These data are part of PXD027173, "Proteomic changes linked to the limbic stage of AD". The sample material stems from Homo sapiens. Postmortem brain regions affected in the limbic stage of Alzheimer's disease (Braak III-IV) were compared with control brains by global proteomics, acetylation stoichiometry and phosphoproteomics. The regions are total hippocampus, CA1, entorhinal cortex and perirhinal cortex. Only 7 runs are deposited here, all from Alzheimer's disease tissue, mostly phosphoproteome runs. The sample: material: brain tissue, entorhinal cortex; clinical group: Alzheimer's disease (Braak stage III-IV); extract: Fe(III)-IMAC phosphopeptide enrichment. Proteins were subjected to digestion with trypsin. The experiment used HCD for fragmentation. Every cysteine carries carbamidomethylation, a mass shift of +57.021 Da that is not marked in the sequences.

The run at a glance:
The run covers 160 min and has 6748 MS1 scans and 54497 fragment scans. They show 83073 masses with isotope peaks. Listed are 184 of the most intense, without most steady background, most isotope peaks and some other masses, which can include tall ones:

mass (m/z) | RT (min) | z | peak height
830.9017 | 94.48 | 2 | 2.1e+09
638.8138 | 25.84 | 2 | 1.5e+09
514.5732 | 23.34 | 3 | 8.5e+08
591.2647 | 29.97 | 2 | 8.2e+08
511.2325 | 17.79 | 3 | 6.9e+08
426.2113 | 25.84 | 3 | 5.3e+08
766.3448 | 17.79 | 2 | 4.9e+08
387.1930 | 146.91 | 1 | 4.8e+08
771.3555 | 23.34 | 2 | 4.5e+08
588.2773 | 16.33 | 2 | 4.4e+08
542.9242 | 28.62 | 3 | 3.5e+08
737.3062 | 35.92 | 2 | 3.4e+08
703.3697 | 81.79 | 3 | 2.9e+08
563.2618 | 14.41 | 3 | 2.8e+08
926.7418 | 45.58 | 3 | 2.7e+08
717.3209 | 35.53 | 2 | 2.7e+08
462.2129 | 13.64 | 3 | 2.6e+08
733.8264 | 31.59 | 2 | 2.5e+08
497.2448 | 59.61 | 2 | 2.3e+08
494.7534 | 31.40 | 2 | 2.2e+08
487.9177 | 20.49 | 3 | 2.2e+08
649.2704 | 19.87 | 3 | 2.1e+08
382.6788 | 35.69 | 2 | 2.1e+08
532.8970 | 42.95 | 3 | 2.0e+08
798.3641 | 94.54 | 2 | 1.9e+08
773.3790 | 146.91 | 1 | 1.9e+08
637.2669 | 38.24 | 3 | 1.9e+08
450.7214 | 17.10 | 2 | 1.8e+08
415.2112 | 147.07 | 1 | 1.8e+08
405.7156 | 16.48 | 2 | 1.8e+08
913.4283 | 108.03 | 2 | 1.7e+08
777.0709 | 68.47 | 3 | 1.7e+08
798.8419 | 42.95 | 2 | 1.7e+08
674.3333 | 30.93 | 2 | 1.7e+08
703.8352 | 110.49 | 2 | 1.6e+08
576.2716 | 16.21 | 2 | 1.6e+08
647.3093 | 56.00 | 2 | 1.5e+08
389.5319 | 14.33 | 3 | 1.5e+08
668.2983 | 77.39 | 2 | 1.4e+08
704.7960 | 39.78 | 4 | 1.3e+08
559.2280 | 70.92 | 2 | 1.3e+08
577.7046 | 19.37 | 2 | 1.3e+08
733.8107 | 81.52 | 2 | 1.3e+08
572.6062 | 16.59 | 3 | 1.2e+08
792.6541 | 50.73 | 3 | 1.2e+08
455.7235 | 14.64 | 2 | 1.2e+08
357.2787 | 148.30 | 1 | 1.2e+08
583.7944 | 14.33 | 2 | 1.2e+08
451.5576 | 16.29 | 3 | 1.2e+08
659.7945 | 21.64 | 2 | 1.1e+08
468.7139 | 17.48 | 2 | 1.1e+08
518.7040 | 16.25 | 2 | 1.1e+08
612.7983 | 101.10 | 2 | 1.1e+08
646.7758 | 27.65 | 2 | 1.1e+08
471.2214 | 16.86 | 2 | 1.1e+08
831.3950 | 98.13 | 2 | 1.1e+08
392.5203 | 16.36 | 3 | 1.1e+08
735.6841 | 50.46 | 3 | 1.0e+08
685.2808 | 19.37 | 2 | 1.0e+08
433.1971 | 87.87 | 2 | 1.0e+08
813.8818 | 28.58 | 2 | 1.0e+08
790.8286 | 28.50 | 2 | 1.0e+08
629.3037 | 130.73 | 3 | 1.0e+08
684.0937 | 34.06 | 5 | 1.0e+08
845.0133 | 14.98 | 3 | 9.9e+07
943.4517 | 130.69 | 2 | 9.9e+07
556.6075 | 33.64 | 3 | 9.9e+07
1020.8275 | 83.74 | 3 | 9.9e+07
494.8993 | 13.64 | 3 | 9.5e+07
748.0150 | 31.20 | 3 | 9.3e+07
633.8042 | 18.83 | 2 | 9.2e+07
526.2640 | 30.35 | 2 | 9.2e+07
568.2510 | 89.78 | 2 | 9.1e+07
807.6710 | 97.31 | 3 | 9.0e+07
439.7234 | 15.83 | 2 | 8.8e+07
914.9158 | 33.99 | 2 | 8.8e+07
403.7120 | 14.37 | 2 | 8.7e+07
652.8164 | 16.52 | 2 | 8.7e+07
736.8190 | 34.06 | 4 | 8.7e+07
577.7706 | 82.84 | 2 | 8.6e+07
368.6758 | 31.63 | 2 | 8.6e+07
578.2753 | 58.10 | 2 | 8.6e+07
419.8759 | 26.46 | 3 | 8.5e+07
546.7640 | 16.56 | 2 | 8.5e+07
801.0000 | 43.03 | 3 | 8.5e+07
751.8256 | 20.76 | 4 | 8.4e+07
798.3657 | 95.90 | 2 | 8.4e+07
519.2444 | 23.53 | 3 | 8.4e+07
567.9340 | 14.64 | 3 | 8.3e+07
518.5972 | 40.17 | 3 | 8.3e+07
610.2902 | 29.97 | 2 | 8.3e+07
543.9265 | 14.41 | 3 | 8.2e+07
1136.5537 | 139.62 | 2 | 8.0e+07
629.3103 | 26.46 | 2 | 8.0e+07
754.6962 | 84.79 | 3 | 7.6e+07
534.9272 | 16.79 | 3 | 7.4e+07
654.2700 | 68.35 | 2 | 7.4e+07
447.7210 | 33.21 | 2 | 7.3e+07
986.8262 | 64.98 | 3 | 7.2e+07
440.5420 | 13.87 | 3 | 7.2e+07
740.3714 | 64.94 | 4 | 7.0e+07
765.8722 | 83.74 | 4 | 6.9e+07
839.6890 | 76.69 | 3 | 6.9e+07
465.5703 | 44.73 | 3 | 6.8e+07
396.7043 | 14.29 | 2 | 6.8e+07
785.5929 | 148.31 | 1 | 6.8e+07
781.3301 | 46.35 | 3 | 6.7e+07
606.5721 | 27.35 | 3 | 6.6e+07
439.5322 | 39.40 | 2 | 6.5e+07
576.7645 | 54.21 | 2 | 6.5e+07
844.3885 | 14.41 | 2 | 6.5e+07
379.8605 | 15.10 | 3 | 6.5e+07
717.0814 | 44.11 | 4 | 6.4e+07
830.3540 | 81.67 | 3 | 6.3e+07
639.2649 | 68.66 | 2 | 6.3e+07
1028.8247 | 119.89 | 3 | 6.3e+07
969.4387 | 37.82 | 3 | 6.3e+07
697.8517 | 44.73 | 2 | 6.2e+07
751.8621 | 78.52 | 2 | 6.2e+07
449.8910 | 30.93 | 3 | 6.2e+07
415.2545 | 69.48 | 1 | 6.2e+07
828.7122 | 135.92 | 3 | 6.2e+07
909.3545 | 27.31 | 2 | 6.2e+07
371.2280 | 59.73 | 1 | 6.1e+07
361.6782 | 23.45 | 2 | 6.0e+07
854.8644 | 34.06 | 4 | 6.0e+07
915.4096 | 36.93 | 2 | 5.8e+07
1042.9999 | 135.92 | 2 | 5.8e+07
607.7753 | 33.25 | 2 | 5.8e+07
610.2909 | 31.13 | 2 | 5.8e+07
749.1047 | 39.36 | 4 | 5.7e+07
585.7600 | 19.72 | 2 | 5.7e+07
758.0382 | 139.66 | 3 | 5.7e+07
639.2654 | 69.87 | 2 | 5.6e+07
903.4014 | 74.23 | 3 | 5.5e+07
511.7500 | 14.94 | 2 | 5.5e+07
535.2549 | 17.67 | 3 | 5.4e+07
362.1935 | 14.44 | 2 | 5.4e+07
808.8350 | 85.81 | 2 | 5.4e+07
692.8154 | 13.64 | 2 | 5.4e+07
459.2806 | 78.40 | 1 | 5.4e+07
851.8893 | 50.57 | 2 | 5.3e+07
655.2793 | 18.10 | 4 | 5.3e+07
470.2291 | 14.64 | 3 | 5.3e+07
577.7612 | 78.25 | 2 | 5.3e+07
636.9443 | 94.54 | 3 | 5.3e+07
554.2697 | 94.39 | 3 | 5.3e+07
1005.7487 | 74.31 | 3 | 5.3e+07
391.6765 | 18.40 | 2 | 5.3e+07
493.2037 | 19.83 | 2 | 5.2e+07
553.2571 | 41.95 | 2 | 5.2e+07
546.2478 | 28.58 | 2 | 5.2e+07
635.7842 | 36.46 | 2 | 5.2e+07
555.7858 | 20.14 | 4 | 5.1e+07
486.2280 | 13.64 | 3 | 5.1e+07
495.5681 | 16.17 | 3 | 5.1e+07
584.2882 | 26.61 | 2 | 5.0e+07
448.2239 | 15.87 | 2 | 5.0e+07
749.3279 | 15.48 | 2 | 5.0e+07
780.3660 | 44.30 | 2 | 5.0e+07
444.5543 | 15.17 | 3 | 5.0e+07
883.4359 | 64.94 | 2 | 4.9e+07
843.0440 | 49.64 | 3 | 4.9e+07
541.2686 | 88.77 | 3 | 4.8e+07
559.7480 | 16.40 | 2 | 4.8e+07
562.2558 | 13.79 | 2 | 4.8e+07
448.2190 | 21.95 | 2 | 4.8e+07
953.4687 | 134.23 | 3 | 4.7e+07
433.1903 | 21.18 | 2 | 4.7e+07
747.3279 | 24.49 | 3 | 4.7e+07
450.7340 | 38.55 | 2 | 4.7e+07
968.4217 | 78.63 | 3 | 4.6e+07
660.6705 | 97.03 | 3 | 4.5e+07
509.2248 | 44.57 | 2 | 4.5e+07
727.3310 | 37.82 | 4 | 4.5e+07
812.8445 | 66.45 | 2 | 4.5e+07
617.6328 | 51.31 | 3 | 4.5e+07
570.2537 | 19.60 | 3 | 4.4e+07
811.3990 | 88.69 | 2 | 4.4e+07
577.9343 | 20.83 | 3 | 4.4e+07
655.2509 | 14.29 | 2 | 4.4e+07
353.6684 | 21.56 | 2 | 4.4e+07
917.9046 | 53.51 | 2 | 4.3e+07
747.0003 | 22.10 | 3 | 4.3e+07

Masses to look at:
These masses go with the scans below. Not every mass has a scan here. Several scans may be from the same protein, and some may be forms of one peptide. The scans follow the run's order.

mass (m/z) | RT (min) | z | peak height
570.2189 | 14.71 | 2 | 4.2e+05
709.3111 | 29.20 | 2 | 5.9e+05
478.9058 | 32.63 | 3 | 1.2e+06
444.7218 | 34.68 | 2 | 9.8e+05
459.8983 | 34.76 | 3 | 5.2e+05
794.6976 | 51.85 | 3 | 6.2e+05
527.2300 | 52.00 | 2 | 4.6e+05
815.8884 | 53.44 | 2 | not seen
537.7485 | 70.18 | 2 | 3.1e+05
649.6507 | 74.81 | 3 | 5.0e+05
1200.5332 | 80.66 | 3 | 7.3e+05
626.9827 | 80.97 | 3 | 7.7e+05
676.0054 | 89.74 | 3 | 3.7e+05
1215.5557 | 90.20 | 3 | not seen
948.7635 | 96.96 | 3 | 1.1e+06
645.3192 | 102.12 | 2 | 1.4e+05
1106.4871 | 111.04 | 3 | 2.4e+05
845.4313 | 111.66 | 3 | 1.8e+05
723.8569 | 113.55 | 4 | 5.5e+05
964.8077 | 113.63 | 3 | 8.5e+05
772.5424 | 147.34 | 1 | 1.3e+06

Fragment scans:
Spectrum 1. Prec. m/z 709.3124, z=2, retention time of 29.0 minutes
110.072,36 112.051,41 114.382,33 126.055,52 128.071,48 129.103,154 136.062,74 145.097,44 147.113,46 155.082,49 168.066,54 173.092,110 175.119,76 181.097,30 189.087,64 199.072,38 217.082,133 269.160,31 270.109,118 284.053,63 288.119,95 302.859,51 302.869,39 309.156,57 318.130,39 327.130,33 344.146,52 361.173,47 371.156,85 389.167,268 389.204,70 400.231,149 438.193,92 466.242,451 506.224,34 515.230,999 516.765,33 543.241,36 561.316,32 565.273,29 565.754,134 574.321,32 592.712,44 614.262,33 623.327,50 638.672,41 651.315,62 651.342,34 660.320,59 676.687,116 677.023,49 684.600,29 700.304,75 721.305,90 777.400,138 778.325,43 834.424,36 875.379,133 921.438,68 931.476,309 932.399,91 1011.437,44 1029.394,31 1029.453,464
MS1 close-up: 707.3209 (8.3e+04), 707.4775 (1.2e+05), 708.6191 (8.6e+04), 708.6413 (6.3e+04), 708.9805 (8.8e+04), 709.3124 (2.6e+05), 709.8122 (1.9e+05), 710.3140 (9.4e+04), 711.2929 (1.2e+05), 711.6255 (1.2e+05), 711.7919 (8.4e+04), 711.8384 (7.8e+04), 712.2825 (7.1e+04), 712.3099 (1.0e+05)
Interpretation: ATDTPGPGPGS[Phospho]PQR
Confidence: 99%
Source protein: Voltage-dependent T-type calcium channel subunit alpha-1H (CACNA1H, O95180)
Matched peaks: 175.119 y1, 400.231 y3, 721.305 y6, 778.325 y7, 875.379 y8, 438.193 y8++, 932.399 y9, 1029.453 y10, 515.230 y10++, 565.754 y11++, 173.092 b2, 288.119 b3, 389.167 b4, 543.241 b6, 623.327 y6-H3PO4, 777.400 y8-H3PO4, 389.204 y8-H3PO4++, 834.424 y9-H3PO4, 931.476 y10-H3PO4, 1011.437 y10-H2O, 466.242 y10-H3PO4++, 506.224 y10-H2O++, 516.765 y11-H3PO4++, 614.262 y12-H2O++, 155.082 b2-H2O, 270.109 b3-H2O, 371.156 b4-H2O, 145.097 a2, 361.173 a4, 660.320 precursor-H3PO4++, 700.304 precursor-H2O++, 189.087 TD-CO internal, 199.072 TD-H2O internal, 217.082 TD internal, 309.156 PGPG internal, 318.130 TDT internal

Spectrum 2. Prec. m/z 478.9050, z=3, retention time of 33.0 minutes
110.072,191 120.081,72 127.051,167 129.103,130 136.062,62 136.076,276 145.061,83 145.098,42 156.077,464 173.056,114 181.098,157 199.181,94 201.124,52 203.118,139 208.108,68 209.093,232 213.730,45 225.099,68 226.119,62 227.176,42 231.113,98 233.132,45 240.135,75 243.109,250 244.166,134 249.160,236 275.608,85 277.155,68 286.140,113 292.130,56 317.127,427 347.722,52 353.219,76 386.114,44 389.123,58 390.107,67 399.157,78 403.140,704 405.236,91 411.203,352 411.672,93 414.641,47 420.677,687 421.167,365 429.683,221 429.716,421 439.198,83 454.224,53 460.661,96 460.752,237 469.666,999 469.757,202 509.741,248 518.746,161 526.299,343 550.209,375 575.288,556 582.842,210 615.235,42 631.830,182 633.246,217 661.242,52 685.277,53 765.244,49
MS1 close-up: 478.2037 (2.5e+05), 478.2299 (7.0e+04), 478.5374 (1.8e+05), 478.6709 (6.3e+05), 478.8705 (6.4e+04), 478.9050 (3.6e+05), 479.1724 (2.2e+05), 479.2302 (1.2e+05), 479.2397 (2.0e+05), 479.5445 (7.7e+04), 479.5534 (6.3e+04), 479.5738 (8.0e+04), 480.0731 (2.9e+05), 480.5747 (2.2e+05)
Interpretation: GDLLEDS[Phospho]PKRPK
Confidence: 99%
Source protein: Hepatoma-derived growth factor (HDGF, P51858)
Matched peaks: 244.166 y2, 454.224 y7++, 518.746 y8++, 575.288 y9++, 631.830 y10++, 173.056 b2, 286.140 b3, 129.103 y1-H2O, 347.722 y6-H3PO4++, 405.236 y7-H3PO4++, 469.757 y8-H3PO4++, 509.741 y8-H2O++, 526.299 y9-H3PO4++, 582.842 y10-H3PO4++, 145.061 a2

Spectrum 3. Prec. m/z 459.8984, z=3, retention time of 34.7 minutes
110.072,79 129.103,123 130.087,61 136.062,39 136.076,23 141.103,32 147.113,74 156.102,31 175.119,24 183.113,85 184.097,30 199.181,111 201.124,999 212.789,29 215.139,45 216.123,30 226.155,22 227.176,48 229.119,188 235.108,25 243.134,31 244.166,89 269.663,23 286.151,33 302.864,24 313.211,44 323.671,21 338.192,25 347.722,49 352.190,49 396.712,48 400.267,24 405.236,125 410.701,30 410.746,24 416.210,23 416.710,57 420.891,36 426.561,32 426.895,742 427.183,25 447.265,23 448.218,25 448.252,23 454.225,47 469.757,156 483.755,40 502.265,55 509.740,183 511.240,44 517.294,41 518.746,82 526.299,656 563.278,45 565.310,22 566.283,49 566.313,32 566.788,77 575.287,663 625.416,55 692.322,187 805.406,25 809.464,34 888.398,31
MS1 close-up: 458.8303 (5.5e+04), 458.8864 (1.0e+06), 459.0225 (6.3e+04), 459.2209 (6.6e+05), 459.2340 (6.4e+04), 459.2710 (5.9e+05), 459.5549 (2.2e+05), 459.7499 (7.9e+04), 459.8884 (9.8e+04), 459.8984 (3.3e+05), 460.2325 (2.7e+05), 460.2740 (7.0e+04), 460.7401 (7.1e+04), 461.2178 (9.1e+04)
Against scan 2, the neutral mass is about 57.02 Da lighter. The peaks in common include that scan's y2, y7++, y8++ and y9++. Shifted by that mass: that scan's b3 to 229.119 (b2 here).
Interpretation: DLLEDS[Phospho]PKRPK
Confidence: 99%
Source protein: Hepatoma-derived growth factor (HDGF, P51858)
Matched peaks: 147.113 y1, 244.166 y2, 400.267 y3, 625.416 y5, 313.211 y5++, 396.712 y6++, 454.225 y7++, 518.746 y8++, 575.287 y9++, 229.119 b2, 129.103 y1-H2O, 130.087 y1-NH3, 226.155 y2-H2O, 347.722 y6-H3PO4++, 809.464 y7-H3PO4, 405.236 y7-H3PO4++, 469.757 y8-H3PO4++, 509.740 y8-H2O++, 526.299 y9-H3PO4++, 566.283 y9-H2O++, 201.124 a2, 199.181 LL-CO internal, 215.139 LE-CO internal, 227.176 LL internal, 243.134 LE internal

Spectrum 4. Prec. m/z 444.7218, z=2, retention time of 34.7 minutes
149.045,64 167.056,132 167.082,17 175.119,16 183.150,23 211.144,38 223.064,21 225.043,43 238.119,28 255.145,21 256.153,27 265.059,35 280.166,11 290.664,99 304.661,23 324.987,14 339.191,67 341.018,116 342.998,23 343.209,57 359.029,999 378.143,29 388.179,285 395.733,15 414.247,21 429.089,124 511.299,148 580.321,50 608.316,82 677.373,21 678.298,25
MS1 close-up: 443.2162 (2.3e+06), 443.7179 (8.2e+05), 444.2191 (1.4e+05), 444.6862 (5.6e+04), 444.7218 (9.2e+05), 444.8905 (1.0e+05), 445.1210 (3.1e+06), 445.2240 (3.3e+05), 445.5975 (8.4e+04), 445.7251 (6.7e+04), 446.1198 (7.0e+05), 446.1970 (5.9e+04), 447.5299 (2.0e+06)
Interpretation: LPS[Phospho]PAPAR
Confidence: 99%
Source protein: MICAL-like protein 2 (MICALL2, Q8IY33)
Matched peaks: 175.119 y1, 343.209 y3, 414.247 y4, 511.299 y5, 256.153 y5++, 678.298 y6, 388.179 y7++, 211.144 b2, 378.143 b3, 580.321 y6-H3PO4, 290.664 y6-H3PO4++, 677.373 y7-H3PO4, 339.191 y7-H3PO4++, 280.166 b3-H3PO4, 183.150 a2, 395.733 precursor-H3PO4++

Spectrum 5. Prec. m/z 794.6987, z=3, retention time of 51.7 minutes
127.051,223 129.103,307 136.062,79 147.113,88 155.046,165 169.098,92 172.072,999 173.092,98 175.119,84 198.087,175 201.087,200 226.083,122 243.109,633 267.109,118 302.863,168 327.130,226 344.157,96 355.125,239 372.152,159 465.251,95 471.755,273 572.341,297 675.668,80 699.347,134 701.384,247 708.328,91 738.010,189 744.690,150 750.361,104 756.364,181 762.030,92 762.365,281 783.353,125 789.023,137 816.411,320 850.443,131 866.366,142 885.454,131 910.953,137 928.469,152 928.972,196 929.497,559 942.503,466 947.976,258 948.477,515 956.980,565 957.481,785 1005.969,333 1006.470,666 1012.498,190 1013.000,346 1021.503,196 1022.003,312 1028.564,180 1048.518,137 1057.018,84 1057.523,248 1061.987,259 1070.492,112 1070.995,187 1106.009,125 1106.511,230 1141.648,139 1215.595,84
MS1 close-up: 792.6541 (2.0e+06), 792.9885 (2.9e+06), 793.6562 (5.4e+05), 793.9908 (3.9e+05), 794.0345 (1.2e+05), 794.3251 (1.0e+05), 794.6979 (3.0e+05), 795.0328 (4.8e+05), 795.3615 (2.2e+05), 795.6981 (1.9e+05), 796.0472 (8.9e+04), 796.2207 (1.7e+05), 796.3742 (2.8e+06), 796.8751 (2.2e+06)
Interpretation: GNAEGSS[Phospho]DEEGKLVIDEPAKEK
Confidence: 55%
Other candidates: GNAEGS[Phospho]SDEEGKLVIDEPAKEK (45%)
The peaks do not settle the modification site.
Source protein: Hepatoma-derived growth factor (HDGF, P51858)
Matched peaks (best match): 147.113 y1, 572.341 y5, 701.384 y6, 816.411 y7, 929.497 y8, 465.251 y8++, 1028.564 y9, 1141.648 y10, 850.443 y15++, 1005.969 y18++, 1070.492 y19++, 1106.009 y20++, 172.072 b2, 243.109 b3, 372.152 b4, 129.103 y1-H2O, 928.469 y17-H3PO4++, 956.980 y18-H3PO4++, 1021.503 y19-H3PO4++, 1057.018 y20-H3PO4++, 155.046 b2-NH3, 226.083 b3-NH3, 355.125 b4-NH3, 344.157 a4, 762.030 precursor-H3PO4+++, 789.023 precursor-NH3+++, 169.098 PA internal, 173.092 AE-CO internal, 201.087 AE internal, 928.972 y17-H3PO4++ isotope, 957.481 y18-H3PO4++ isotope, 1006.470 y18++ isotope, 1022.003 y19-H3PO4++ isotope, 1070.995 y19++ isotope, 1106.511 y20++ isotope

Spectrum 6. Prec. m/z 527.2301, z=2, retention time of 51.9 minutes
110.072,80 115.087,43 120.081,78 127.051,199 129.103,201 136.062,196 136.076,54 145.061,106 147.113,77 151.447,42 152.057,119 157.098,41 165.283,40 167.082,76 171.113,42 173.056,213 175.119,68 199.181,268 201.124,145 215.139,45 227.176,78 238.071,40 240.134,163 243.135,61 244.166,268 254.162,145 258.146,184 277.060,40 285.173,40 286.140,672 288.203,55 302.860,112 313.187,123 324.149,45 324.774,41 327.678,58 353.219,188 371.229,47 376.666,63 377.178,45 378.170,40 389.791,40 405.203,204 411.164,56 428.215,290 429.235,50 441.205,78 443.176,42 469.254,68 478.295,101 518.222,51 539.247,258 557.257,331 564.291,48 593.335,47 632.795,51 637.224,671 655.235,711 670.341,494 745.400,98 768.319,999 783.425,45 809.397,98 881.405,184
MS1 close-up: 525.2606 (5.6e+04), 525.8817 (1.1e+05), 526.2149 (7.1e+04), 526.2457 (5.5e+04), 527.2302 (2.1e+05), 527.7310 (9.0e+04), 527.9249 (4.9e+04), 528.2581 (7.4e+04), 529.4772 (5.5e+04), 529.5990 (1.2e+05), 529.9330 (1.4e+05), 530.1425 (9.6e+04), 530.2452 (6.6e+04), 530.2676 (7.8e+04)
Against scan 2, this peptide measures about 381.25 Da lighter. Shared peaks include scan 2's b2, b3 and y2. Shifted by that mass, divided by the ion's charge: that scan's y10++ to 441.205 (y7++ here).
Interpretation: GDLLEDS[Phospho]PK
Confidence: 99%
Source protein: Hepatoma-derived growth factor (HDGF, P51858)
Matched peaks: 147.113 y1, 244.166 y2, 411.164 y3, 655.235 y5, 768.319 y6, 881.405 y7, 441.205 y7++, 173.056 b2, 286.140 b3, 129.103 y1-H2O, 313.187 y3-H3PO4, 428.215 y4-H3PO4, 557.257 y5-H3PO4, 637.224 y5-H2O, 670.341 y6-H3PO4, 783.425 y7-H3PO4, 145.061 a2, 258.146 a3, 518.222 precursor-H2O++, 199.181 LL-CO internal, 215.139 LE-CO internal, 227.176 LL internal, 243.135 LE internal

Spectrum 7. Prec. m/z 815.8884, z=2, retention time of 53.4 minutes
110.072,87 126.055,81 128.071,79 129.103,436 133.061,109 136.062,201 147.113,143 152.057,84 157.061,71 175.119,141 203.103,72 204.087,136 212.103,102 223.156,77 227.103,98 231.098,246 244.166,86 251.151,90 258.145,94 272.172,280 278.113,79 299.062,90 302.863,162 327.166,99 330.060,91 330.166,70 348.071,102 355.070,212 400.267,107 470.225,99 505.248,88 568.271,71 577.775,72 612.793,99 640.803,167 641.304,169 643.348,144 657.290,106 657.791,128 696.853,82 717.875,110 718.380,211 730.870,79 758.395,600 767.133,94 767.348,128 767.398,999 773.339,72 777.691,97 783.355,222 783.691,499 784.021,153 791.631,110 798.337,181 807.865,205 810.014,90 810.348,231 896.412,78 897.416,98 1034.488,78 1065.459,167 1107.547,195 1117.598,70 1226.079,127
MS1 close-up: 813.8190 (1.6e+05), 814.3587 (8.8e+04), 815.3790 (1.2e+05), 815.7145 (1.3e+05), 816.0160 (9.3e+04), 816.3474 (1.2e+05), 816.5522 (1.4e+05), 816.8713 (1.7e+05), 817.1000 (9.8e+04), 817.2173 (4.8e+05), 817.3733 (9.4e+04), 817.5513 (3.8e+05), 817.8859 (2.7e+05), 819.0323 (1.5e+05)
Interpretation: TEVS[Phospho]SSIYFHKPR
Confidence: 30%
Other candidates: TEVSSS[Phospho]IYFHKPR (20%); TEVSS[Phospho]SIYFHKPR (20%); TEVSSSIY[Phospho]FHKPR (15%)
The peaks do not settle the modification site.
Source protein: G-protein coupled receptor 37-like 1 (GPR37L1, O60883)
Matched peaks (best match): 175.119 y1, 272.172 y2, 400.267 y3, 231.098 b2, 330.166 b3, 203.103 a2, 110.072 H immonium

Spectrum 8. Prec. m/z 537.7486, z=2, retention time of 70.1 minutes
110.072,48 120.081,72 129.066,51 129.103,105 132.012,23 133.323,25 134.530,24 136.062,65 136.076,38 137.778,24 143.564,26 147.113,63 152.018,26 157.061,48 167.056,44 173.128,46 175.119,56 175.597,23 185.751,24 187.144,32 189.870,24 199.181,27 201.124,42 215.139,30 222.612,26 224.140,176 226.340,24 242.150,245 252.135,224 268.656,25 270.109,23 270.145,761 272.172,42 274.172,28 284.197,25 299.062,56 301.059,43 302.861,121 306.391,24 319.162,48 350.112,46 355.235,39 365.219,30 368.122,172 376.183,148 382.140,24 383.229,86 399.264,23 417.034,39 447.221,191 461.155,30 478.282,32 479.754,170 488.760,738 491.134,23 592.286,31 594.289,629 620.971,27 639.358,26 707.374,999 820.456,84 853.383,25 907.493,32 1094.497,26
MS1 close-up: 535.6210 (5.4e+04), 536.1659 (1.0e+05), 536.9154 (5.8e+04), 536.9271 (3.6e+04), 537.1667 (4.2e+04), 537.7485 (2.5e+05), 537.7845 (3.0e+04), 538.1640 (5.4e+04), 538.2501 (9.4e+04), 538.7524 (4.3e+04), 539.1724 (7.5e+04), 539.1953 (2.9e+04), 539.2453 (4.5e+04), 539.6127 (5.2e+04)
Interpretation: S[Phospho]SIIFAGGDK
Confidence: 95%
Source protein: Neuronal growth regulator 1 (NEGR1, Q7Z3B1)
Matched peaks: 147.113 y1, 319.162 y3, 376.183 y4, 447.221 y5, 594.289 y6, 707.374 y7, 820.456 y8, 907.493 y9, 368.122 b3, 129.103 y1-H2O, 157.061 b2-H3PO4, 270.145 b3-H3PO4, 350.112 b3-H2O, 383.229 b4-H3PO4, 488.760 precursor-H3PO4++, 129.066 AG internal, 173.128 SI-CO internal, 201.124 SI internal, 120.081 F immonium

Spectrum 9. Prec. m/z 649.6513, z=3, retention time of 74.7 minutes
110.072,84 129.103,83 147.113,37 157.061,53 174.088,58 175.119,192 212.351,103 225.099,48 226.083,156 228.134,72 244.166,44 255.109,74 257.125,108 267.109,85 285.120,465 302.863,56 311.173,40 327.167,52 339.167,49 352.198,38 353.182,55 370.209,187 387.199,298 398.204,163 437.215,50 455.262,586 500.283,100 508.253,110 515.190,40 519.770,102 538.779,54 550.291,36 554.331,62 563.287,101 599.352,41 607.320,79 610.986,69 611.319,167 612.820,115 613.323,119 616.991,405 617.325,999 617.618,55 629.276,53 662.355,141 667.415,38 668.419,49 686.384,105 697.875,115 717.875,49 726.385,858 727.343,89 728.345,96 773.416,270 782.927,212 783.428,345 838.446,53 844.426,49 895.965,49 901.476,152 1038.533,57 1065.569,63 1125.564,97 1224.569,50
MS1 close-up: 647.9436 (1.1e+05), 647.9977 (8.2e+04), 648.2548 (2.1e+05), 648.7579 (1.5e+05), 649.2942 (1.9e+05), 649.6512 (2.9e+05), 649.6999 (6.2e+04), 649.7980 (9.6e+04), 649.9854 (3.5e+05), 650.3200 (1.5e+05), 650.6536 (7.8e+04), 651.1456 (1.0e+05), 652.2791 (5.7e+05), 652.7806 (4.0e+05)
Interpretation: SS[Phospho]QIGAVVSHQSSVIPDR
Confidence: 55%
Other candidates: S[Phospho]SQIGAVVSHQSSVIPDR (40%)
The peaks do not settle the modification site.
Source protein: Pyridoxine-5'-phosphate oxidase (PNPO, Q9NVS9)
Matched peaks (best match): 175.119 y1, 387.199 y3, 500.283 y4, 599.352 y5, 686.384 y6, 773.416 y7, 901.476 y8, 1038.533 y9, 519.770 y9++, 1125.564 y10, 563.287 y10++, 612.820 y11++, 662.355 y12++, 697.875 y13++, 726.385 y14++, 782.927 y15++, 717.875 y14-NH3++, 838.446 y16-NH3++, 157.061 b2-H3PO4, 285.120 b3-H3PO4, 398.204 b4-H3PO4, 538.779 b11-H3PO4++, 616.991 precursor-H3PO4+++, 225.099 SH internal, 228.134 GAV internal, 370.209 QIGA internal, 110.072 H immonium, 613.323 y11++ isotope, 783.428 y15++ isotope

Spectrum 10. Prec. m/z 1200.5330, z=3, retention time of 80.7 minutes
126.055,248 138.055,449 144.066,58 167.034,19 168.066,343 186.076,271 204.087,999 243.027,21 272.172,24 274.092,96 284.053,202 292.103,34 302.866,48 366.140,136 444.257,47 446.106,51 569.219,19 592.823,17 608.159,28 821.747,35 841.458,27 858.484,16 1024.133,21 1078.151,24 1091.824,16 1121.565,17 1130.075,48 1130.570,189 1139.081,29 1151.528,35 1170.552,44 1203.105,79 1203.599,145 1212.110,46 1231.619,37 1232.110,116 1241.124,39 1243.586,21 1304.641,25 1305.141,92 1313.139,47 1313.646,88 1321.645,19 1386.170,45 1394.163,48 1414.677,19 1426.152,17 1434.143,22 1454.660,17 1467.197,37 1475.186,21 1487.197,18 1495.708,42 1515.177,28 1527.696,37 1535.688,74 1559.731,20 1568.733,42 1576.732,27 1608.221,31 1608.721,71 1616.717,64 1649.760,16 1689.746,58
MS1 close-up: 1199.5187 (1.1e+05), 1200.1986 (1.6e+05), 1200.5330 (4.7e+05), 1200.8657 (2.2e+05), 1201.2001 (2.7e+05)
Interpretation: no confident match

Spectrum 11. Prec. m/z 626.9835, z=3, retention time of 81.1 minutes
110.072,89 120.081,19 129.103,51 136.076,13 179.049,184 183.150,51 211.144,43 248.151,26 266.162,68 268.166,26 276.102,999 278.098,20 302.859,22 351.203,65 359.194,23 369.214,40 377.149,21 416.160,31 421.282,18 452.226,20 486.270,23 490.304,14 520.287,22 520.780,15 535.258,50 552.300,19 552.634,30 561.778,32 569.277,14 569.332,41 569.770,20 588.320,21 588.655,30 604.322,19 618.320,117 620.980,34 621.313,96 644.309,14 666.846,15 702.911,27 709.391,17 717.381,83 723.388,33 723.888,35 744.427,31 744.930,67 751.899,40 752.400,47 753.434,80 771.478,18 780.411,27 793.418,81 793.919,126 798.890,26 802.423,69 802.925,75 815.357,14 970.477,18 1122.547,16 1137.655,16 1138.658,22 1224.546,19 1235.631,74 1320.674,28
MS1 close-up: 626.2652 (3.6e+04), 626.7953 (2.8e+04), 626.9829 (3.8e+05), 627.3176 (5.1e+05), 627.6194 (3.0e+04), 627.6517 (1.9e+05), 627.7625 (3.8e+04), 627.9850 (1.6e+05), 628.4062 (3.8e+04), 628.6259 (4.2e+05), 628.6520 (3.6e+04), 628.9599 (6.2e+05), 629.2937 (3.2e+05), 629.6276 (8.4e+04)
Interpretation: HKPRES[Phospho]PPLLPLGTPC
Confidence: 99%
Source protein: G-protein coupled receptor 37-like 1 (GPR37L1, O60883)
Matched peaks: 179.049 y1, 276.102 y2, 377.149 y3, 644.309 y6, 266.162 b2, 815.357 b6, 1122.547 b9, 561.778 b9++, 1235.631 b10, 618.320 b10++, 666.846 b11++, 723.388 b12++, 751.899 b13++, 802.423 b14++, 416.160 y4-H2O, 248.151 b2-H2O, 717.381 b6-H3PO4, 359.194 b6-H3PO4++, 1137.655 b10-H3PO4, 569.332 b10-H3PO4++, 702.911 b13-H3PO4++, 753.434 b14-H3PO4++, 793.418 b14-H2O++, 620.980 precursor-H2O+++, 183.150 PL-CO internal, 211.144 PL internal, 268.166 PLG internal, 369.214 PLGT internal, 421.282 PPLL internal, 110.072 H immonium, 723.888 b12++ isotope, 752.400 b13++ isotope, 793.919 b14-H2O++ isotope, 802.925 b14++ isotope, 1138.658 b10-H3PO4 isotope

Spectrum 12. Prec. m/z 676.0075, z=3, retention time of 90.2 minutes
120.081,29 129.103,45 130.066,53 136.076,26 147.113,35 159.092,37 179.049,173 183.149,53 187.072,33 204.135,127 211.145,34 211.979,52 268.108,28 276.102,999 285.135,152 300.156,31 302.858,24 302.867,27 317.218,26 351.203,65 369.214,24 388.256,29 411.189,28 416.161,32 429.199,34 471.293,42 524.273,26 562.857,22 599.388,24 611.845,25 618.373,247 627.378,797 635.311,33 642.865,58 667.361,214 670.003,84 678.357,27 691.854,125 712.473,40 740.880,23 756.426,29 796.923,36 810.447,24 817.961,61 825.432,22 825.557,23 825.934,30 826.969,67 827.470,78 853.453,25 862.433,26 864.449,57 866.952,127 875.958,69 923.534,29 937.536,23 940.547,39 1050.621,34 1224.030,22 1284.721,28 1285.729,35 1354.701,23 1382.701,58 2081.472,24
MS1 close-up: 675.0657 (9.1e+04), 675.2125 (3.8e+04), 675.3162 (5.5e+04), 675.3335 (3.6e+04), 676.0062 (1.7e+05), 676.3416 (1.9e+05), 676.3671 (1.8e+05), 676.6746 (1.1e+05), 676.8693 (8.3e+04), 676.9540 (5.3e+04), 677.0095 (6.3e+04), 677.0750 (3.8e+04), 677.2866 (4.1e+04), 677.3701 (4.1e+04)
Compared with scan 11, this peptide measures about 147.07 Da heavier. Shared peaks include scan 11's y1 and y2. Shifted by that mass, divided by the ion's charge: scan 11's b9++ to 635.311 (b10++ here), b10 to 1382.701 (b11 here), b10++ to 691.854 (b11++ here), b12++ to 796.923 (b13++ here), b13++ to 825.432 (b14++ here).
Interpretation: FHKPRES[Phospho]PPLLPLGTPC
Confidence: 99%
Source protein: G-protein coupled receptor 37-like 1 (GPR37L1, O60883)
Matched peaks: 179.049 y1, 276.102 y2, 285.135 b2, 635.311 b10++, 1382.701 b11, 691.854 b11++, 796.923 b13++, 825.432 b14++, 875.958 b15++, 416.161 y4-H2O, 862.433 y15-H2O++, 864.449 b7-H3PO4, 1284.721 b11-H3PO4, 642.865 b11-H3PO4++, 826.969 b15-H3PO4++, 866.952 b15-H2O++, 1354.701 a11, 670.003 precursor-H2O+++, 183.149 PL-CO internal, 211.145 PL internal, 369.214 PLGT internal, 120.081 F immonium, 825.934 b14++ isotope, 827.470 b15-H3PO4++ isotope, 1285.729 b11-H3PO4 isotope

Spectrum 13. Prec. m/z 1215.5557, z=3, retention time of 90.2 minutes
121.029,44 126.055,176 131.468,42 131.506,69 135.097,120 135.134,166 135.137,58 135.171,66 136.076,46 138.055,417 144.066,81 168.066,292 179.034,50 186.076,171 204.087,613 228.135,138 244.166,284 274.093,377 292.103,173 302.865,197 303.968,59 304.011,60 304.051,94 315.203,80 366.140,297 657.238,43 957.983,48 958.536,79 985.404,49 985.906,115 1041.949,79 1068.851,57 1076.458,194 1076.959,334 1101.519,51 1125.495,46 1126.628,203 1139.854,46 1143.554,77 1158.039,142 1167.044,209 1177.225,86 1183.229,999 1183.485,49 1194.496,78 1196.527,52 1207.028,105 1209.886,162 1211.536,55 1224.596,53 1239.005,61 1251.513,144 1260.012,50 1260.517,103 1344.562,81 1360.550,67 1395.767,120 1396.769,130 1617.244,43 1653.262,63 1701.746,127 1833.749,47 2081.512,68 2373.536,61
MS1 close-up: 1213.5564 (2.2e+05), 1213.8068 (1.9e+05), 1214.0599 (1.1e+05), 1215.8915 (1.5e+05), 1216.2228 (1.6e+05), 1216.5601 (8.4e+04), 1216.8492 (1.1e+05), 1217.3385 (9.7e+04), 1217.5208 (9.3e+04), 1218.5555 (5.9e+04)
Interpretation: VEDATEREEEGDEGGQTHLS[Phospho]PTAPAPSAQLFAPK
Confidence: 60%
Source protein: Myotubularin-related protein 5 (SBF1, O95248), if the peptide is right
Matched peaks: 244.166 y2, 315.203 y3, 958.536 y9, 1126.628 y11, 1395.767 y14, 1360.550 b12, 985.404 b18++, 1041.949 b19++, 1260.012 b23++, 1076.458 b20-H3PO4++, 1251.513 b23-NH3++, 1209.886 precursor-NH3+++, 985.906 b18++ isotope, 1076.959 b20-H3PO4++ isotope, 1260.517 b23++ isotope, 1396.769 y14 isotope

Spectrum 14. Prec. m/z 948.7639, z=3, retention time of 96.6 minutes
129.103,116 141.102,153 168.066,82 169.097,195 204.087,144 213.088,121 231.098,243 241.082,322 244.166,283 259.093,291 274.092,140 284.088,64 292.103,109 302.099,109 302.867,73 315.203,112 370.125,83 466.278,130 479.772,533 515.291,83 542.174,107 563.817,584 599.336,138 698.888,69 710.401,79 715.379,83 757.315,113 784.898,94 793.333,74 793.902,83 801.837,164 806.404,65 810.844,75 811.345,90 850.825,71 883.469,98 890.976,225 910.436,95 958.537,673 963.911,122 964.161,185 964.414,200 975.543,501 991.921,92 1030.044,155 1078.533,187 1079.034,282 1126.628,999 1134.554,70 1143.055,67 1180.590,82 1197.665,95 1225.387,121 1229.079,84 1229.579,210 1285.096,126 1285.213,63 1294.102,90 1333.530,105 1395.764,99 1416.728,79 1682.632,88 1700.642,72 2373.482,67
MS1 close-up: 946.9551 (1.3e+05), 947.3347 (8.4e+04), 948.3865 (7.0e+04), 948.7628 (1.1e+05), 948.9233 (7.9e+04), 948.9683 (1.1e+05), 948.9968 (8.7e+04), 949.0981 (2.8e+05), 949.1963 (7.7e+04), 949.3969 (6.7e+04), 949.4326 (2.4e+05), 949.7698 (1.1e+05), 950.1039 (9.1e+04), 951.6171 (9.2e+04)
Interpretation: EEEGDEGGQTHLS[Phospho]PTAPAPSAQLFAPK
Confidence: 85%
Other candidates: EEEGDEGGQT[Phospho]HLSPTAPAPSAQLFAPK (5%)
The peaks do not settle the modification site.
Source protein: Myotubularin-related protein 5 (SBF1, O95248)
Matched peaks (best match): 244.166 y2, 315.203 y3, 958.537 y9, 479.772 y9++, 515.291 y10++, 1126.628 y11, 563.817 y11++, 1197.665 y12, 599.336 y12++, 1395.764 y14, 1078.533 y21++, 1143.055 y22++, 1229.079 y24++, 259.093 b2, 129.103 y1-H2O, 1285.096 y25-NH3++, 241.082 b2-H2O, 370.125 b3-H2O, 542.174 b5-H2O, 1700.642 b16-H2O, 810.844 b16-H3PO4++, 850.825 b16-H2O++, 231.098 a2, 141.102 AP-CO internal, 169.097 AP internal, 284.088 EGD-H2O internal, 302.099 EGD internal, 811.345 b16-H3PO4++ isotope, 1079.034 y21++ isotope, 1229.579 y24++ isotope

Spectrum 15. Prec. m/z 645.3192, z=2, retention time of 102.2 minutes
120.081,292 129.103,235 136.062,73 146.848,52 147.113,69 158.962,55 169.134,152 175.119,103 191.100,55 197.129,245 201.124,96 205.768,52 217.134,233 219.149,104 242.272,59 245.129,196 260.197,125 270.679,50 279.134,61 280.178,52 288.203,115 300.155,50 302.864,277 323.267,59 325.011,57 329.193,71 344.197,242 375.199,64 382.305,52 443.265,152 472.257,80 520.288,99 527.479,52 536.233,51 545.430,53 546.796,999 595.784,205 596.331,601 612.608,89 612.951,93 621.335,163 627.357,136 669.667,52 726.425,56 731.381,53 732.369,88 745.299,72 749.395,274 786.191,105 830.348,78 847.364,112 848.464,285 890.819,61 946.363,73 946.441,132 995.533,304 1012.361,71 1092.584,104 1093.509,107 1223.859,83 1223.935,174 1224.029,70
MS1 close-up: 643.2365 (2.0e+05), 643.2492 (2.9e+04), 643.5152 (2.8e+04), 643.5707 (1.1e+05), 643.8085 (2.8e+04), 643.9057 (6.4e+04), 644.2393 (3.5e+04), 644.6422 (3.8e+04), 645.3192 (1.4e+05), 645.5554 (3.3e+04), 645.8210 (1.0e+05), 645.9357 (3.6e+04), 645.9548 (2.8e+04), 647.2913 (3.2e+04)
Interpretation: VPFVQTYS[Phospho]LR
Confidence: 90%
Other candidates: VPFVQT[Phospho]YSLR (5%)
The peaks do not settle the modification site.
Source protein: Isoform 3 of Myomegalin (PDE4DIP, Q5VU43-3) (or a close relative)
Matched peaks (best match): 175.119 y1, 288.203 y2, 847.364 y6, 946.441 y7, 1093.509 y8, 595.784 y9++, 197.129 b2, 344.197 b3, 443.265 b4, 520.288 y4-H3PO4, 621.335 y5-H3PO4, 749.395 y6-H3PO4, 830.348 y6-NH3, 375.199 y6-H3PO4++, 848.464 y7-H3PO4, 995.533 y8-H3PO4, 1092.584 y9-H3PO4, 546.796 y9-H3PO4++, 169.134 a2, 596.331 precursor-H3PO4++, 217.134 PF-CO internal, 245.129 PF internal, 472.257 PFVQ internal, 120.081 F immonium

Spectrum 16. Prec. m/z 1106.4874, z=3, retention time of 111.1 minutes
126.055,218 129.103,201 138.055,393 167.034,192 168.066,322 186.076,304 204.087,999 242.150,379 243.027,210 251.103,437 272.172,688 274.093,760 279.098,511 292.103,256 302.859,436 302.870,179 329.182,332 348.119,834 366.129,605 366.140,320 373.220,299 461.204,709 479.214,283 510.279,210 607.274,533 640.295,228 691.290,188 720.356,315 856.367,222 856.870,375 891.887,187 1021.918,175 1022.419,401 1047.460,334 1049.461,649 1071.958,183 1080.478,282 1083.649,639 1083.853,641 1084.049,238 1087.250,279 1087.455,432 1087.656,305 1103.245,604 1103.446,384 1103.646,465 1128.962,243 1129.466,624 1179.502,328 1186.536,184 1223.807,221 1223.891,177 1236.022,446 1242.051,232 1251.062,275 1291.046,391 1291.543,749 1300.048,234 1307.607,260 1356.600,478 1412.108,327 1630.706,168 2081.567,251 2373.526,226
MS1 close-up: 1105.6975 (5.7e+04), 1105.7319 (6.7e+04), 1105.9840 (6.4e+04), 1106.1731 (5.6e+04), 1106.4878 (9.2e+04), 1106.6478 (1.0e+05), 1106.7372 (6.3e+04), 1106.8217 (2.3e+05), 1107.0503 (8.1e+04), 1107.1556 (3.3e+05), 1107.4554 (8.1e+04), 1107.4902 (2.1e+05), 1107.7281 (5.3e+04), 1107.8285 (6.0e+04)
Interpretation: DYSLQIQNVDVTDDGPYTCS[Phospho]VQTQHTPR
Confidence: 40%
Other candidates: DYSLQIQNVDVTDDGPYTCSVQT[Phospho]QHTPR (35%); DYSLQIQNVDVTDDGPYT[Phospho]CSVQTQHTPR (10%)
The peaks do not settle the modification site.
Source protein: Neuronal growth regulator 1 (NEGR1, Q7Z3B1)
Matched peaks (best match): 272.172 y2, 373.220 y3, 510.279 y4, 856.367 y14++, 1021.918 y17++, 1128.962 y19++, 279.098 b2, 366.129 b3, 479.214 b4, 607.274 b5, 720.356 b6, 1186.536 y21-H3PO4++, 1291.046 y22-NH3++, 348.119 b3-H2O, 461.204 b4-H2O, 251.103 a2, 329.182 SLQ internal, 856.870 y14++ isotope, 1022.419 y17++ isotope, 1129.466 y19++ isotope, 1291.543 y22-NH3++ isotope

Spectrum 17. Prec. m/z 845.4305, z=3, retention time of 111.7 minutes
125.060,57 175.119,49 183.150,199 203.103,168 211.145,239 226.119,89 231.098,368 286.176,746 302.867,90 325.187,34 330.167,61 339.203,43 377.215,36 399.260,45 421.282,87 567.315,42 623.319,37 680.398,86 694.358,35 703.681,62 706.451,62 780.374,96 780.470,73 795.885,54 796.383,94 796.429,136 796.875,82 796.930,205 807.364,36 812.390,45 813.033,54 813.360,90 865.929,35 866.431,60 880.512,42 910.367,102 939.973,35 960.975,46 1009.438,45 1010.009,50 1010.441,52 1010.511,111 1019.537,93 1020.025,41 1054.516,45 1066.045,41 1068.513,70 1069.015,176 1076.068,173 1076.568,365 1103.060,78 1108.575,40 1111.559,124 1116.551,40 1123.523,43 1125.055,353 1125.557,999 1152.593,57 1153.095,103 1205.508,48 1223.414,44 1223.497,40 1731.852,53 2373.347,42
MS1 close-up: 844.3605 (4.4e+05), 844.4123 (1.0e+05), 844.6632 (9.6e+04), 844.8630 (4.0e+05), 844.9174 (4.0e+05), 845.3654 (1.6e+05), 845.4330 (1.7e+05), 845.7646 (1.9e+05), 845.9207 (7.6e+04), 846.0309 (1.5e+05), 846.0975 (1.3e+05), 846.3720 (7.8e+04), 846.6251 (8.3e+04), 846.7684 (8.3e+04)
Interpretation: TEVSSSIYFHKPRES[Phospho]PPLLPLG
Confidence: 40%
Other candidates: TEVS[Phospho]SSIYFHKPRESPPLLPLG (5%); TEVSS[Phospho]SIYFHKPRESPPLLPLG (5%)
The peaks do not settle the modification site.
Source protein: G-protein coupled receptor 37-like 1 (GPR37L1, O60883), if the peptide is right
Matched peaks (best match): 286.176 y3, 399.260 y4, 706.451 y7, 1103.060 y19++, 1152.593 y20++, 231.098 b2, 330.167 b3, 1068.513 b18++, 1125.055 b19++, 865.929 b15-H3PO4++, 1076.068 b19-H3PO4++, 1116.551 b19-NH3++, 203.103 a2, 421.282 PPLL internal, 866.431 b15-H3PO4++ isotope, 1069.015 b18++ isotope, 1076.568 b19-H3PO4++ isotope, 1153.095 y20++ isotope

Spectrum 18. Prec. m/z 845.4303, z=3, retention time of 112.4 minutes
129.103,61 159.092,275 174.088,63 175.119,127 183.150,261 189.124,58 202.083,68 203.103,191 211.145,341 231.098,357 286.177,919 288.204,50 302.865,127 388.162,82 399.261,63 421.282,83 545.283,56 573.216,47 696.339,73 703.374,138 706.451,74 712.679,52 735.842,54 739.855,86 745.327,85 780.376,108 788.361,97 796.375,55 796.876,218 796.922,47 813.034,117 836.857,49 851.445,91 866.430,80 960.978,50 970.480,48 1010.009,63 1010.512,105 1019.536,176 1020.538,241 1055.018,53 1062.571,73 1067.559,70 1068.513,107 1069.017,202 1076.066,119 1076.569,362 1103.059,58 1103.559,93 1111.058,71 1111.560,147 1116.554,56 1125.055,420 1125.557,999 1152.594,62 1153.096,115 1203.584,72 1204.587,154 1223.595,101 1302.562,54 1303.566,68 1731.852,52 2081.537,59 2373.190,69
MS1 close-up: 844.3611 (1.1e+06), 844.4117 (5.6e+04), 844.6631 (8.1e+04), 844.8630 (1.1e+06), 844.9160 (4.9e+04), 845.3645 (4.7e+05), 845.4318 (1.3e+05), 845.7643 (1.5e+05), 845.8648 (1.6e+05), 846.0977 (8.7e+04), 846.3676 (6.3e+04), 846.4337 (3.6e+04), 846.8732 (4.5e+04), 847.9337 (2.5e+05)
Interpretation: TEVSSSIYFHKPRES[Phospho]PPLLPLG
Confidence: 50%
Other candidates: TEVS[Phospho]SSIYFHKPRESPPLLPLG (15%); TEVSS[Phospho]SIYFHKPRESPPLLPLG (10%); TEVSSS[Phospho]IYFHKPRESPPLLPLG (10%)
The peaks do not settle the modification site.
Source protein: G-protein coupled receptor 37-like 1 (GPR37L1, O60883)
Matched peaks (best match): 189.124 y2, 286.177 y3, 399.261 y4, 706.451 y7, 1103.059 y19++, 1152.594 y20++, 231.098 b2, 1068.513 b18++, 1125.055 b19++, 1076.066 b19-H3PO4++, 203.103 a2, 421.282 PPLL internal, 1069.017 b18++ isotope, 1103.559 y19++ isotope, 1125.557 b19++ isotope, 1153.096 y20++ isotope

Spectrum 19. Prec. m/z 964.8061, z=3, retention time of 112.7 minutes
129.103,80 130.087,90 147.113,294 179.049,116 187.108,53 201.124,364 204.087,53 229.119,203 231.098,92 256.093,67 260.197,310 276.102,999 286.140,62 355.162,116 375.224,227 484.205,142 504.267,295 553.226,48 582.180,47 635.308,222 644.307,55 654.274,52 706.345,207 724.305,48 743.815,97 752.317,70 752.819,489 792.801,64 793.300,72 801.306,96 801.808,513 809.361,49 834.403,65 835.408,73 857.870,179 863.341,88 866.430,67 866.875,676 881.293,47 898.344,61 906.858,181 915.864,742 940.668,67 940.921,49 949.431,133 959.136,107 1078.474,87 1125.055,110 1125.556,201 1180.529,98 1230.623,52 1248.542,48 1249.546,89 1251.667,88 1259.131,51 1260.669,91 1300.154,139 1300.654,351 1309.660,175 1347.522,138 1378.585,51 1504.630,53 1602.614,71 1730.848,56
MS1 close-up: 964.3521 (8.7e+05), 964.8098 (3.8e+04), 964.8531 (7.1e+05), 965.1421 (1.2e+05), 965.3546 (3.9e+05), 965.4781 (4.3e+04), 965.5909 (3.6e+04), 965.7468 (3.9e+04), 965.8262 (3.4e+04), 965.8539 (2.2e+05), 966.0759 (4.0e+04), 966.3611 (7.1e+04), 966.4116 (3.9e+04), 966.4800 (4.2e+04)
Interpretation: TEVSSSIYFHKPRES[Phospho]PPLLPLGTPC
Confidence: 25%
Other candidates: TEVS[Phospho]SSIYFHKPRESPPLLPLGTPC (20%); TEVSS[Phospho]SIYFHKPRESPPLLPLGTPC (10%)
The peaks do not settle the modification site.
Source protein: G-protein coupled receptor 37-like 1 (GPR37L1, O60883), if the peptide is right
Matched peaks (best match): 179.049 y1, 276.102 y2, 644.307 y6, 231.098 b2, 1125.055 b19++, 1730.848 b15-H3PO4, 1300.154 b23-H2O++, 1300.654 b23-NH3++, 959.136 precursor-NH3+++, 1125.556 b19++ isotope

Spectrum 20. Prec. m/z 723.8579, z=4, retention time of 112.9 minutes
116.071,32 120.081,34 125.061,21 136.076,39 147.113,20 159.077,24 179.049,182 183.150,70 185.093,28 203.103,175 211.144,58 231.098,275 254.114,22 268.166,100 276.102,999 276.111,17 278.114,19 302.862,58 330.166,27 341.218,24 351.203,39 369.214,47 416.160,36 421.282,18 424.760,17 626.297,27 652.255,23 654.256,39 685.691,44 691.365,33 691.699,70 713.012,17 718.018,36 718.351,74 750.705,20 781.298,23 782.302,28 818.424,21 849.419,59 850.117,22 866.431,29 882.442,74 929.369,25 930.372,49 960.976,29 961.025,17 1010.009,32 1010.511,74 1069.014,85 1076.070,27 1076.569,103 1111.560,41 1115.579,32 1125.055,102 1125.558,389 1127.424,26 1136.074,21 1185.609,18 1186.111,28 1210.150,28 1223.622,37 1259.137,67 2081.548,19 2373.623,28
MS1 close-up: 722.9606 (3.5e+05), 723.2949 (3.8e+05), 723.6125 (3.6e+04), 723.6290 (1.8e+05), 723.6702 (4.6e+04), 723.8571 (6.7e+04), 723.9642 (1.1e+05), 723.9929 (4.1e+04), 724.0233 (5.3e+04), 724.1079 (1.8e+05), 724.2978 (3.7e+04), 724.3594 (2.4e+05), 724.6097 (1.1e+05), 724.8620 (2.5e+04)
Interpretation: TEVSSSIYFHKPRES[Phospho]PPLLPLGTPC
Confidence: 25%
Other candidates: TEVS[Phospho]SSIYFHKPRESPPLLPLGTPC (10%); TEVSSS[Phospho]IYFHKPRESPPLLPLGTPC (10%); TEVSS[Phospho]SIYFHKPRESPPLLPLGTPC (10%)
The peaks do not settle the modification site.
Source protein: G-protein coupled receptor 37-like 1 (GPR37L1, O60883), if the peptide is right
Matched peaks (best match): 179.049 y1, 276.102 y2, 231.098 b2, 330.166 b3, 1125.055 b19++, 416.160 y4-H2O, 626.297 y6-H2O, 1076.070 b19-H3PO4++, 203.103 a2, 159.077 GT internal, 183.150 PL-CO internal, 211.144 PL internal, 268.166 PLG internal, 369.214 PLGT internal, 421.282 PPLL internal, 120.081 F immonium, 136.076 Y immonium

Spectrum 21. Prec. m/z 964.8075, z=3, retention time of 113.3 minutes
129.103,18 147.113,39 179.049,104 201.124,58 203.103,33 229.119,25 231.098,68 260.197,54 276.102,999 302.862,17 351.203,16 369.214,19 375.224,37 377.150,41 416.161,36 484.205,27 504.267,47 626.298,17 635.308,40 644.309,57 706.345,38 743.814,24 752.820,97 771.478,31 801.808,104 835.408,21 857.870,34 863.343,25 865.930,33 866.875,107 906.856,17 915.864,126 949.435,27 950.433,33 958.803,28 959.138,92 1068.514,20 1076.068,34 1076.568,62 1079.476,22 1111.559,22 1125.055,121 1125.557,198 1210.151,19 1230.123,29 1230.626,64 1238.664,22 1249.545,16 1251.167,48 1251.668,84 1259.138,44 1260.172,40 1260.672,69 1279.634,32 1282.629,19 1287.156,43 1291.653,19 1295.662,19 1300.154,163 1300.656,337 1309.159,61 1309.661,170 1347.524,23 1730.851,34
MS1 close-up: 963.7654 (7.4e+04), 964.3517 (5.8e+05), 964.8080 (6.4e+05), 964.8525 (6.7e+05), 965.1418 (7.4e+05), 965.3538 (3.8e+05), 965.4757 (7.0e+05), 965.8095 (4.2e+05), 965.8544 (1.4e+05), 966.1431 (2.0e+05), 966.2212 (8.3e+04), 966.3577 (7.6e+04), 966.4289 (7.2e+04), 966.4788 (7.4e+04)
Relative to scan 12, this peptide measures about 866.40 Da heavier. Recurring here: scan 12's y1 and y2. Shifted by that mass, divided by the ion's charge: that scan's b10++ to 1068.514 (b18++ here), b11++ to 1125.055 (b19++ here), b13++ to 1230.123 (b21++ here), b15++ to 1309.159 (b23++ here).
Interpretation: TEVSSSIYFHKPRES[Phospho]PPLLPLGTPC
Confidence: 85%
Source protein: G-protein coupled receptor 37-like 1 (GPR37L1, O60883)
Matched peaks: 179.049 y1, 276.102 y2, 377.150 y3, 644.309 y6, 231.098 b2, 1279.634 b11, 1068.514 b18++, 1125.055 b19++, 1230.123 b21++, 1309.159 b23++, 416.161 y4-H2O, 626.298 y6-H2O, 1730.851 b15-H3PO4, 865.930 b15-H3PO4++, 1076.068 b19-H3PO4++, 1260.172 b23-H3PO4++, 1300.154 b23-H2O++, 1300.656 b23-NH3++, 203.103 a2, 958.803 precursor-H2O+++, 959.138 precursor-NH3+++, 201.124 SI internal, 229.119 EV internal, 369.214 PLGT internal, 1076.568 b19-H3PO4++ isotope, 1125.557 b19++ isotope, 1230.626 b21++ isotope, 1260.672 b23-H3PO4++ isotope, 1309.661 b23++ isotope

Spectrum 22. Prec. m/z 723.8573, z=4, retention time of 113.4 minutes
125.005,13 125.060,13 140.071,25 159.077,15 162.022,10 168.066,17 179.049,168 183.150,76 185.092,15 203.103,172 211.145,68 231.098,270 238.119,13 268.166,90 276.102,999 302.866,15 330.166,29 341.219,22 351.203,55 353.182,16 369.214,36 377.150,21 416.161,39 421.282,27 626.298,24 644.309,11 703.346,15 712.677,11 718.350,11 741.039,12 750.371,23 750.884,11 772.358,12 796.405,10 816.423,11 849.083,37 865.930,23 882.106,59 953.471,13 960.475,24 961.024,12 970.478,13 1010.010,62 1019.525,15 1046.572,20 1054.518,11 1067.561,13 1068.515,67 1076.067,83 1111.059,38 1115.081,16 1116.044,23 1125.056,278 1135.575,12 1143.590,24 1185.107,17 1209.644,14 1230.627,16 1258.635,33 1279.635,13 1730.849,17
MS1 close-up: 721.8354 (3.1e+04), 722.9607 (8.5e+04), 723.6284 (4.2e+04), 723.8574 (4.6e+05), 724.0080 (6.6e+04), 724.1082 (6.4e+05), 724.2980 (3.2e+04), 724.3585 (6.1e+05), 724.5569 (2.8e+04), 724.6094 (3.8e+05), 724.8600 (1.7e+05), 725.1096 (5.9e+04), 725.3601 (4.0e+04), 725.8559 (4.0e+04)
Same neutral mass as scan 21, at another charge and at about the same time. Shared peaks include scan 21's b2, b11, b18++, b19++, y1, y2, y3 and y6.
Interpretation: TEVSSSIYFHKPRES[Phospho]PPLLPLGTPC
Confidence: 80%
Source protein: G-protein coupled receptor 37-like 1 (GPR37L1, O60883), if the peptide is right
Matched peaks: 179.049 y1, 276.102 y2, 377.150 y3, 644.309 y6, 231.098 b2, 330.166 b3, 1279.635 b11, 1068.515 b18++, 712.677 b18+++, 1125.056 b19++, 750.371 b19+++, 1258.635 b22++, 416.161 y4-H2O, 626.298 y6-H2O, 1046.572 y10-H2O, 1730.849 b15-H3PO4, 865.930 b15-H3PO4++, 1019.525 b18-H3PO4++, 1076.067 b19-H3PO4++, 1116.044 b19-H2O++, 1209.644 b22-H3PO4++, 203.103 a2, 159.077 GT internal, 183.150 PL-CO internal, 211.145 PL internal, 268.166 PLG internal, 369.214 PLGT internal, 421.282 PPLL internal

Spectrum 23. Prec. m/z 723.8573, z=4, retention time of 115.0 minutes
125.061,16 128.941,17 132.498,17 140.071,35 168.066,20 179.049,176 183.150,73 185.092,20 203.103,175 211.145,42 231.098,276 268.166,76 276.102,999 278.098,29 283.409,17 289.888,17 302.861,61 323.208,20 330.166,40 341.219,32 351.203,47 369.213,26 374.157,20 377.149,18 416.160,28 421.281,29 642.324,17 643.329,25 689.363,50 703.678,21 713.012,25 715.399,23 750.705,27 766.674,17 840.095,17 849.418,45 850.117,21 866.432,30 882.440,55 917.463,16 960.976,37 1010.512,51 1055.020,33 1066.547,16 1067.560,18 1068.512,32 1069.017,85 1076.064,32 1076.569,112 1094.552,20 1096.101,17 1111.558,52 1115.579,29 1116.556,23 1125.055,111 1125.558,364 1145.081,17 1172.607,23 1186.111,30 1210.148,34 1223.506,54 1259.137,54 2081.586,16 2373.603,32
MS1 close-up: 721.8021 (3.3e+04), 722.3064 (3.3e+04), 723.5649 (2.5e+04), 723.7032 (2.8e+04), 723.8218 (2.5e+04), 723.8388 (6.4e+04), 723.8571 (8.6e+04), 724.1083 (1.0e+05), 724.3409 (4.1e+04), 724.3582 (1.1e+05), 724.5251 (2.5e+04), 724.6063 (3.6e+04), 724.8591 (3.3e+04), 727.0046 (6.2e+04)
The same neutral mass as scan 21, in a different charge state, but 2 min later. Shared peaks include that scan's b2, b18++, b19++, y1, y2 and y3.
Interpretation: TEVSSSIYFHKPRES[Phospho]PPLLPLGTPC
Confidence: 60%
Other candidates: TEVSSS[Phospho]IYFHKPRESPPLLPLGTPC (10%); TEVS[Phospho]SSIYFHKPRESPPLLPLGTPC (5%); TEVSS[Phospho]SIYFHKPRESPPLLPLGTPC (5%)
The peaks do not settle the modification site.
Source protein: G-protein coupled receptor 37-like 1 (GPR37L1, O60883)
Matched peaks (best match): 179.049 y1, 276.102 y2, 377.149 y3, 231.098 b2, 330.166 b3, 1068.512 b18++, 1125.055 b19++, 416.160 y4-H2O, 1076.064 b19-H3PO4++, 203.103 a2, 183.150 PL-CO internal, 211.145 PL internal, 268.166 PLG internal, 369.213 PLGT internal, 421.281 PPLL internal

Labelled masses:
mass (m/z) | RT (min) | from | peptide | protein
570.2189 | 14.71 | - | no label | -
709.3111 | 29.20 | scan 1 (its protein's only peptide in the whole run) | ATDTPGPGPGS[Phospho]PQR | CACNA1H (rests on one peptide)
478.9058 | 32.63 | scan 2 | GDLLEDS[Phospho]PKRPK | HDGF
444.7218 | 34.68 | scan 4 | LPS[Phospho]PAPAR | MICALL2
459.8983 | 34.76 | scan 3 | DLLEDS[Phospho]PKRPK | HDGF
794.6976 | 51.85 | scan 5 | GNAEGSS[Phospho]DEEGKLVIDEPAKEK (site uncertain) | HDGF
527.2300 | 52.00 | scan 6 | GDLLEDS[Phospho]PK | HDGF
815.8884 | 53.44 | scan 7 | TEVS[Phospho]SSIYFHKPR (site uncertain) | GPR37L1
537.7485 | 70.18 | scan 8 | S[Phospho]SIIFAGGDK | NEGR1
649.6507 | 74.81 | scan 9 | SS[Phospho]QIGAVVSHQSSVIPDR (site uncertain) | PNPO
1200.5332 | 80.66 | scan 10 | no label | -
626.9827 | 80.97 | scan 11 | HKPRES[Phospho]PPLLPLGTPC | GPR37L1
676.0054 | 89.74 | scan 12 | FHKPRES[Phospho]PPLLPLGTPC | GPR37L1
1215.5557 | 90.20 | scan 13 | VEDATEREEEGDEGGQTHLS[Phospho]PTAPAPSAQLFAPK (uncertain) | SBF1, if the peptide is right
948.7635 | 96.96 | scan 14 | EEEGDEGGQTHLS[Phospho]PTAPAPSAQLFAPK (site uncertain) | SBF1
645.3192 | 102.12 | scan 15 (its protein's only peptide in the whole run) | VPFVQTYS[Phospho]LR (site uncertain) | PDE4DIP (or a close relative) (rests on one peptide)
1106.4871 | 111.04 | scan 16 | DYSLQIQNVDVTDDGPYTCS[Phospho]VQTQHTPR (site uncertain) | NEGR1
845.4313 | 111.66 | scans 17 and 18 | TEVSSSIYFHKPRES[Phospho]PPLLPLG (site uncertain) | GPR37L1
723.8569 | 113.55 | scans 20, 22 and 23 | TEVSSSIYFHKPRES[Phospho]PPLLPLGTPC (uncertain) | GPR37L1, if the peptide is right
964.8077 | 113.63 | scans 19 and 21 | TEVSSSIYFHKPRES[Phospho]PPLLPLGTPC | GPR37L1
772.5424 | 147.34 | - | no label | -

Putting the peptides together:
- Scans 2, 3, 5 and 6: 4 peptides of Hepatoma-derived growth factor (HDGF, P51858). These scans cover residues 127-148 and 159-170 of its 240 residues.
- Scans 7, 11, 12, 18, 21 and 23: 5 peptides of G-protein coupled receptor 37-like 1 (GPR37L1, O60883). These scans cover residues 457-481 of its 481 residues. Scans 17, 19, 20 and 22 may belong here too.
- Scans 8 and 16: 2 peptides of Neuronal growth regulator 1 (NEGR1, Q7Z3B1). These scans cover residues 75-84 and 100-127 of its 354 residues.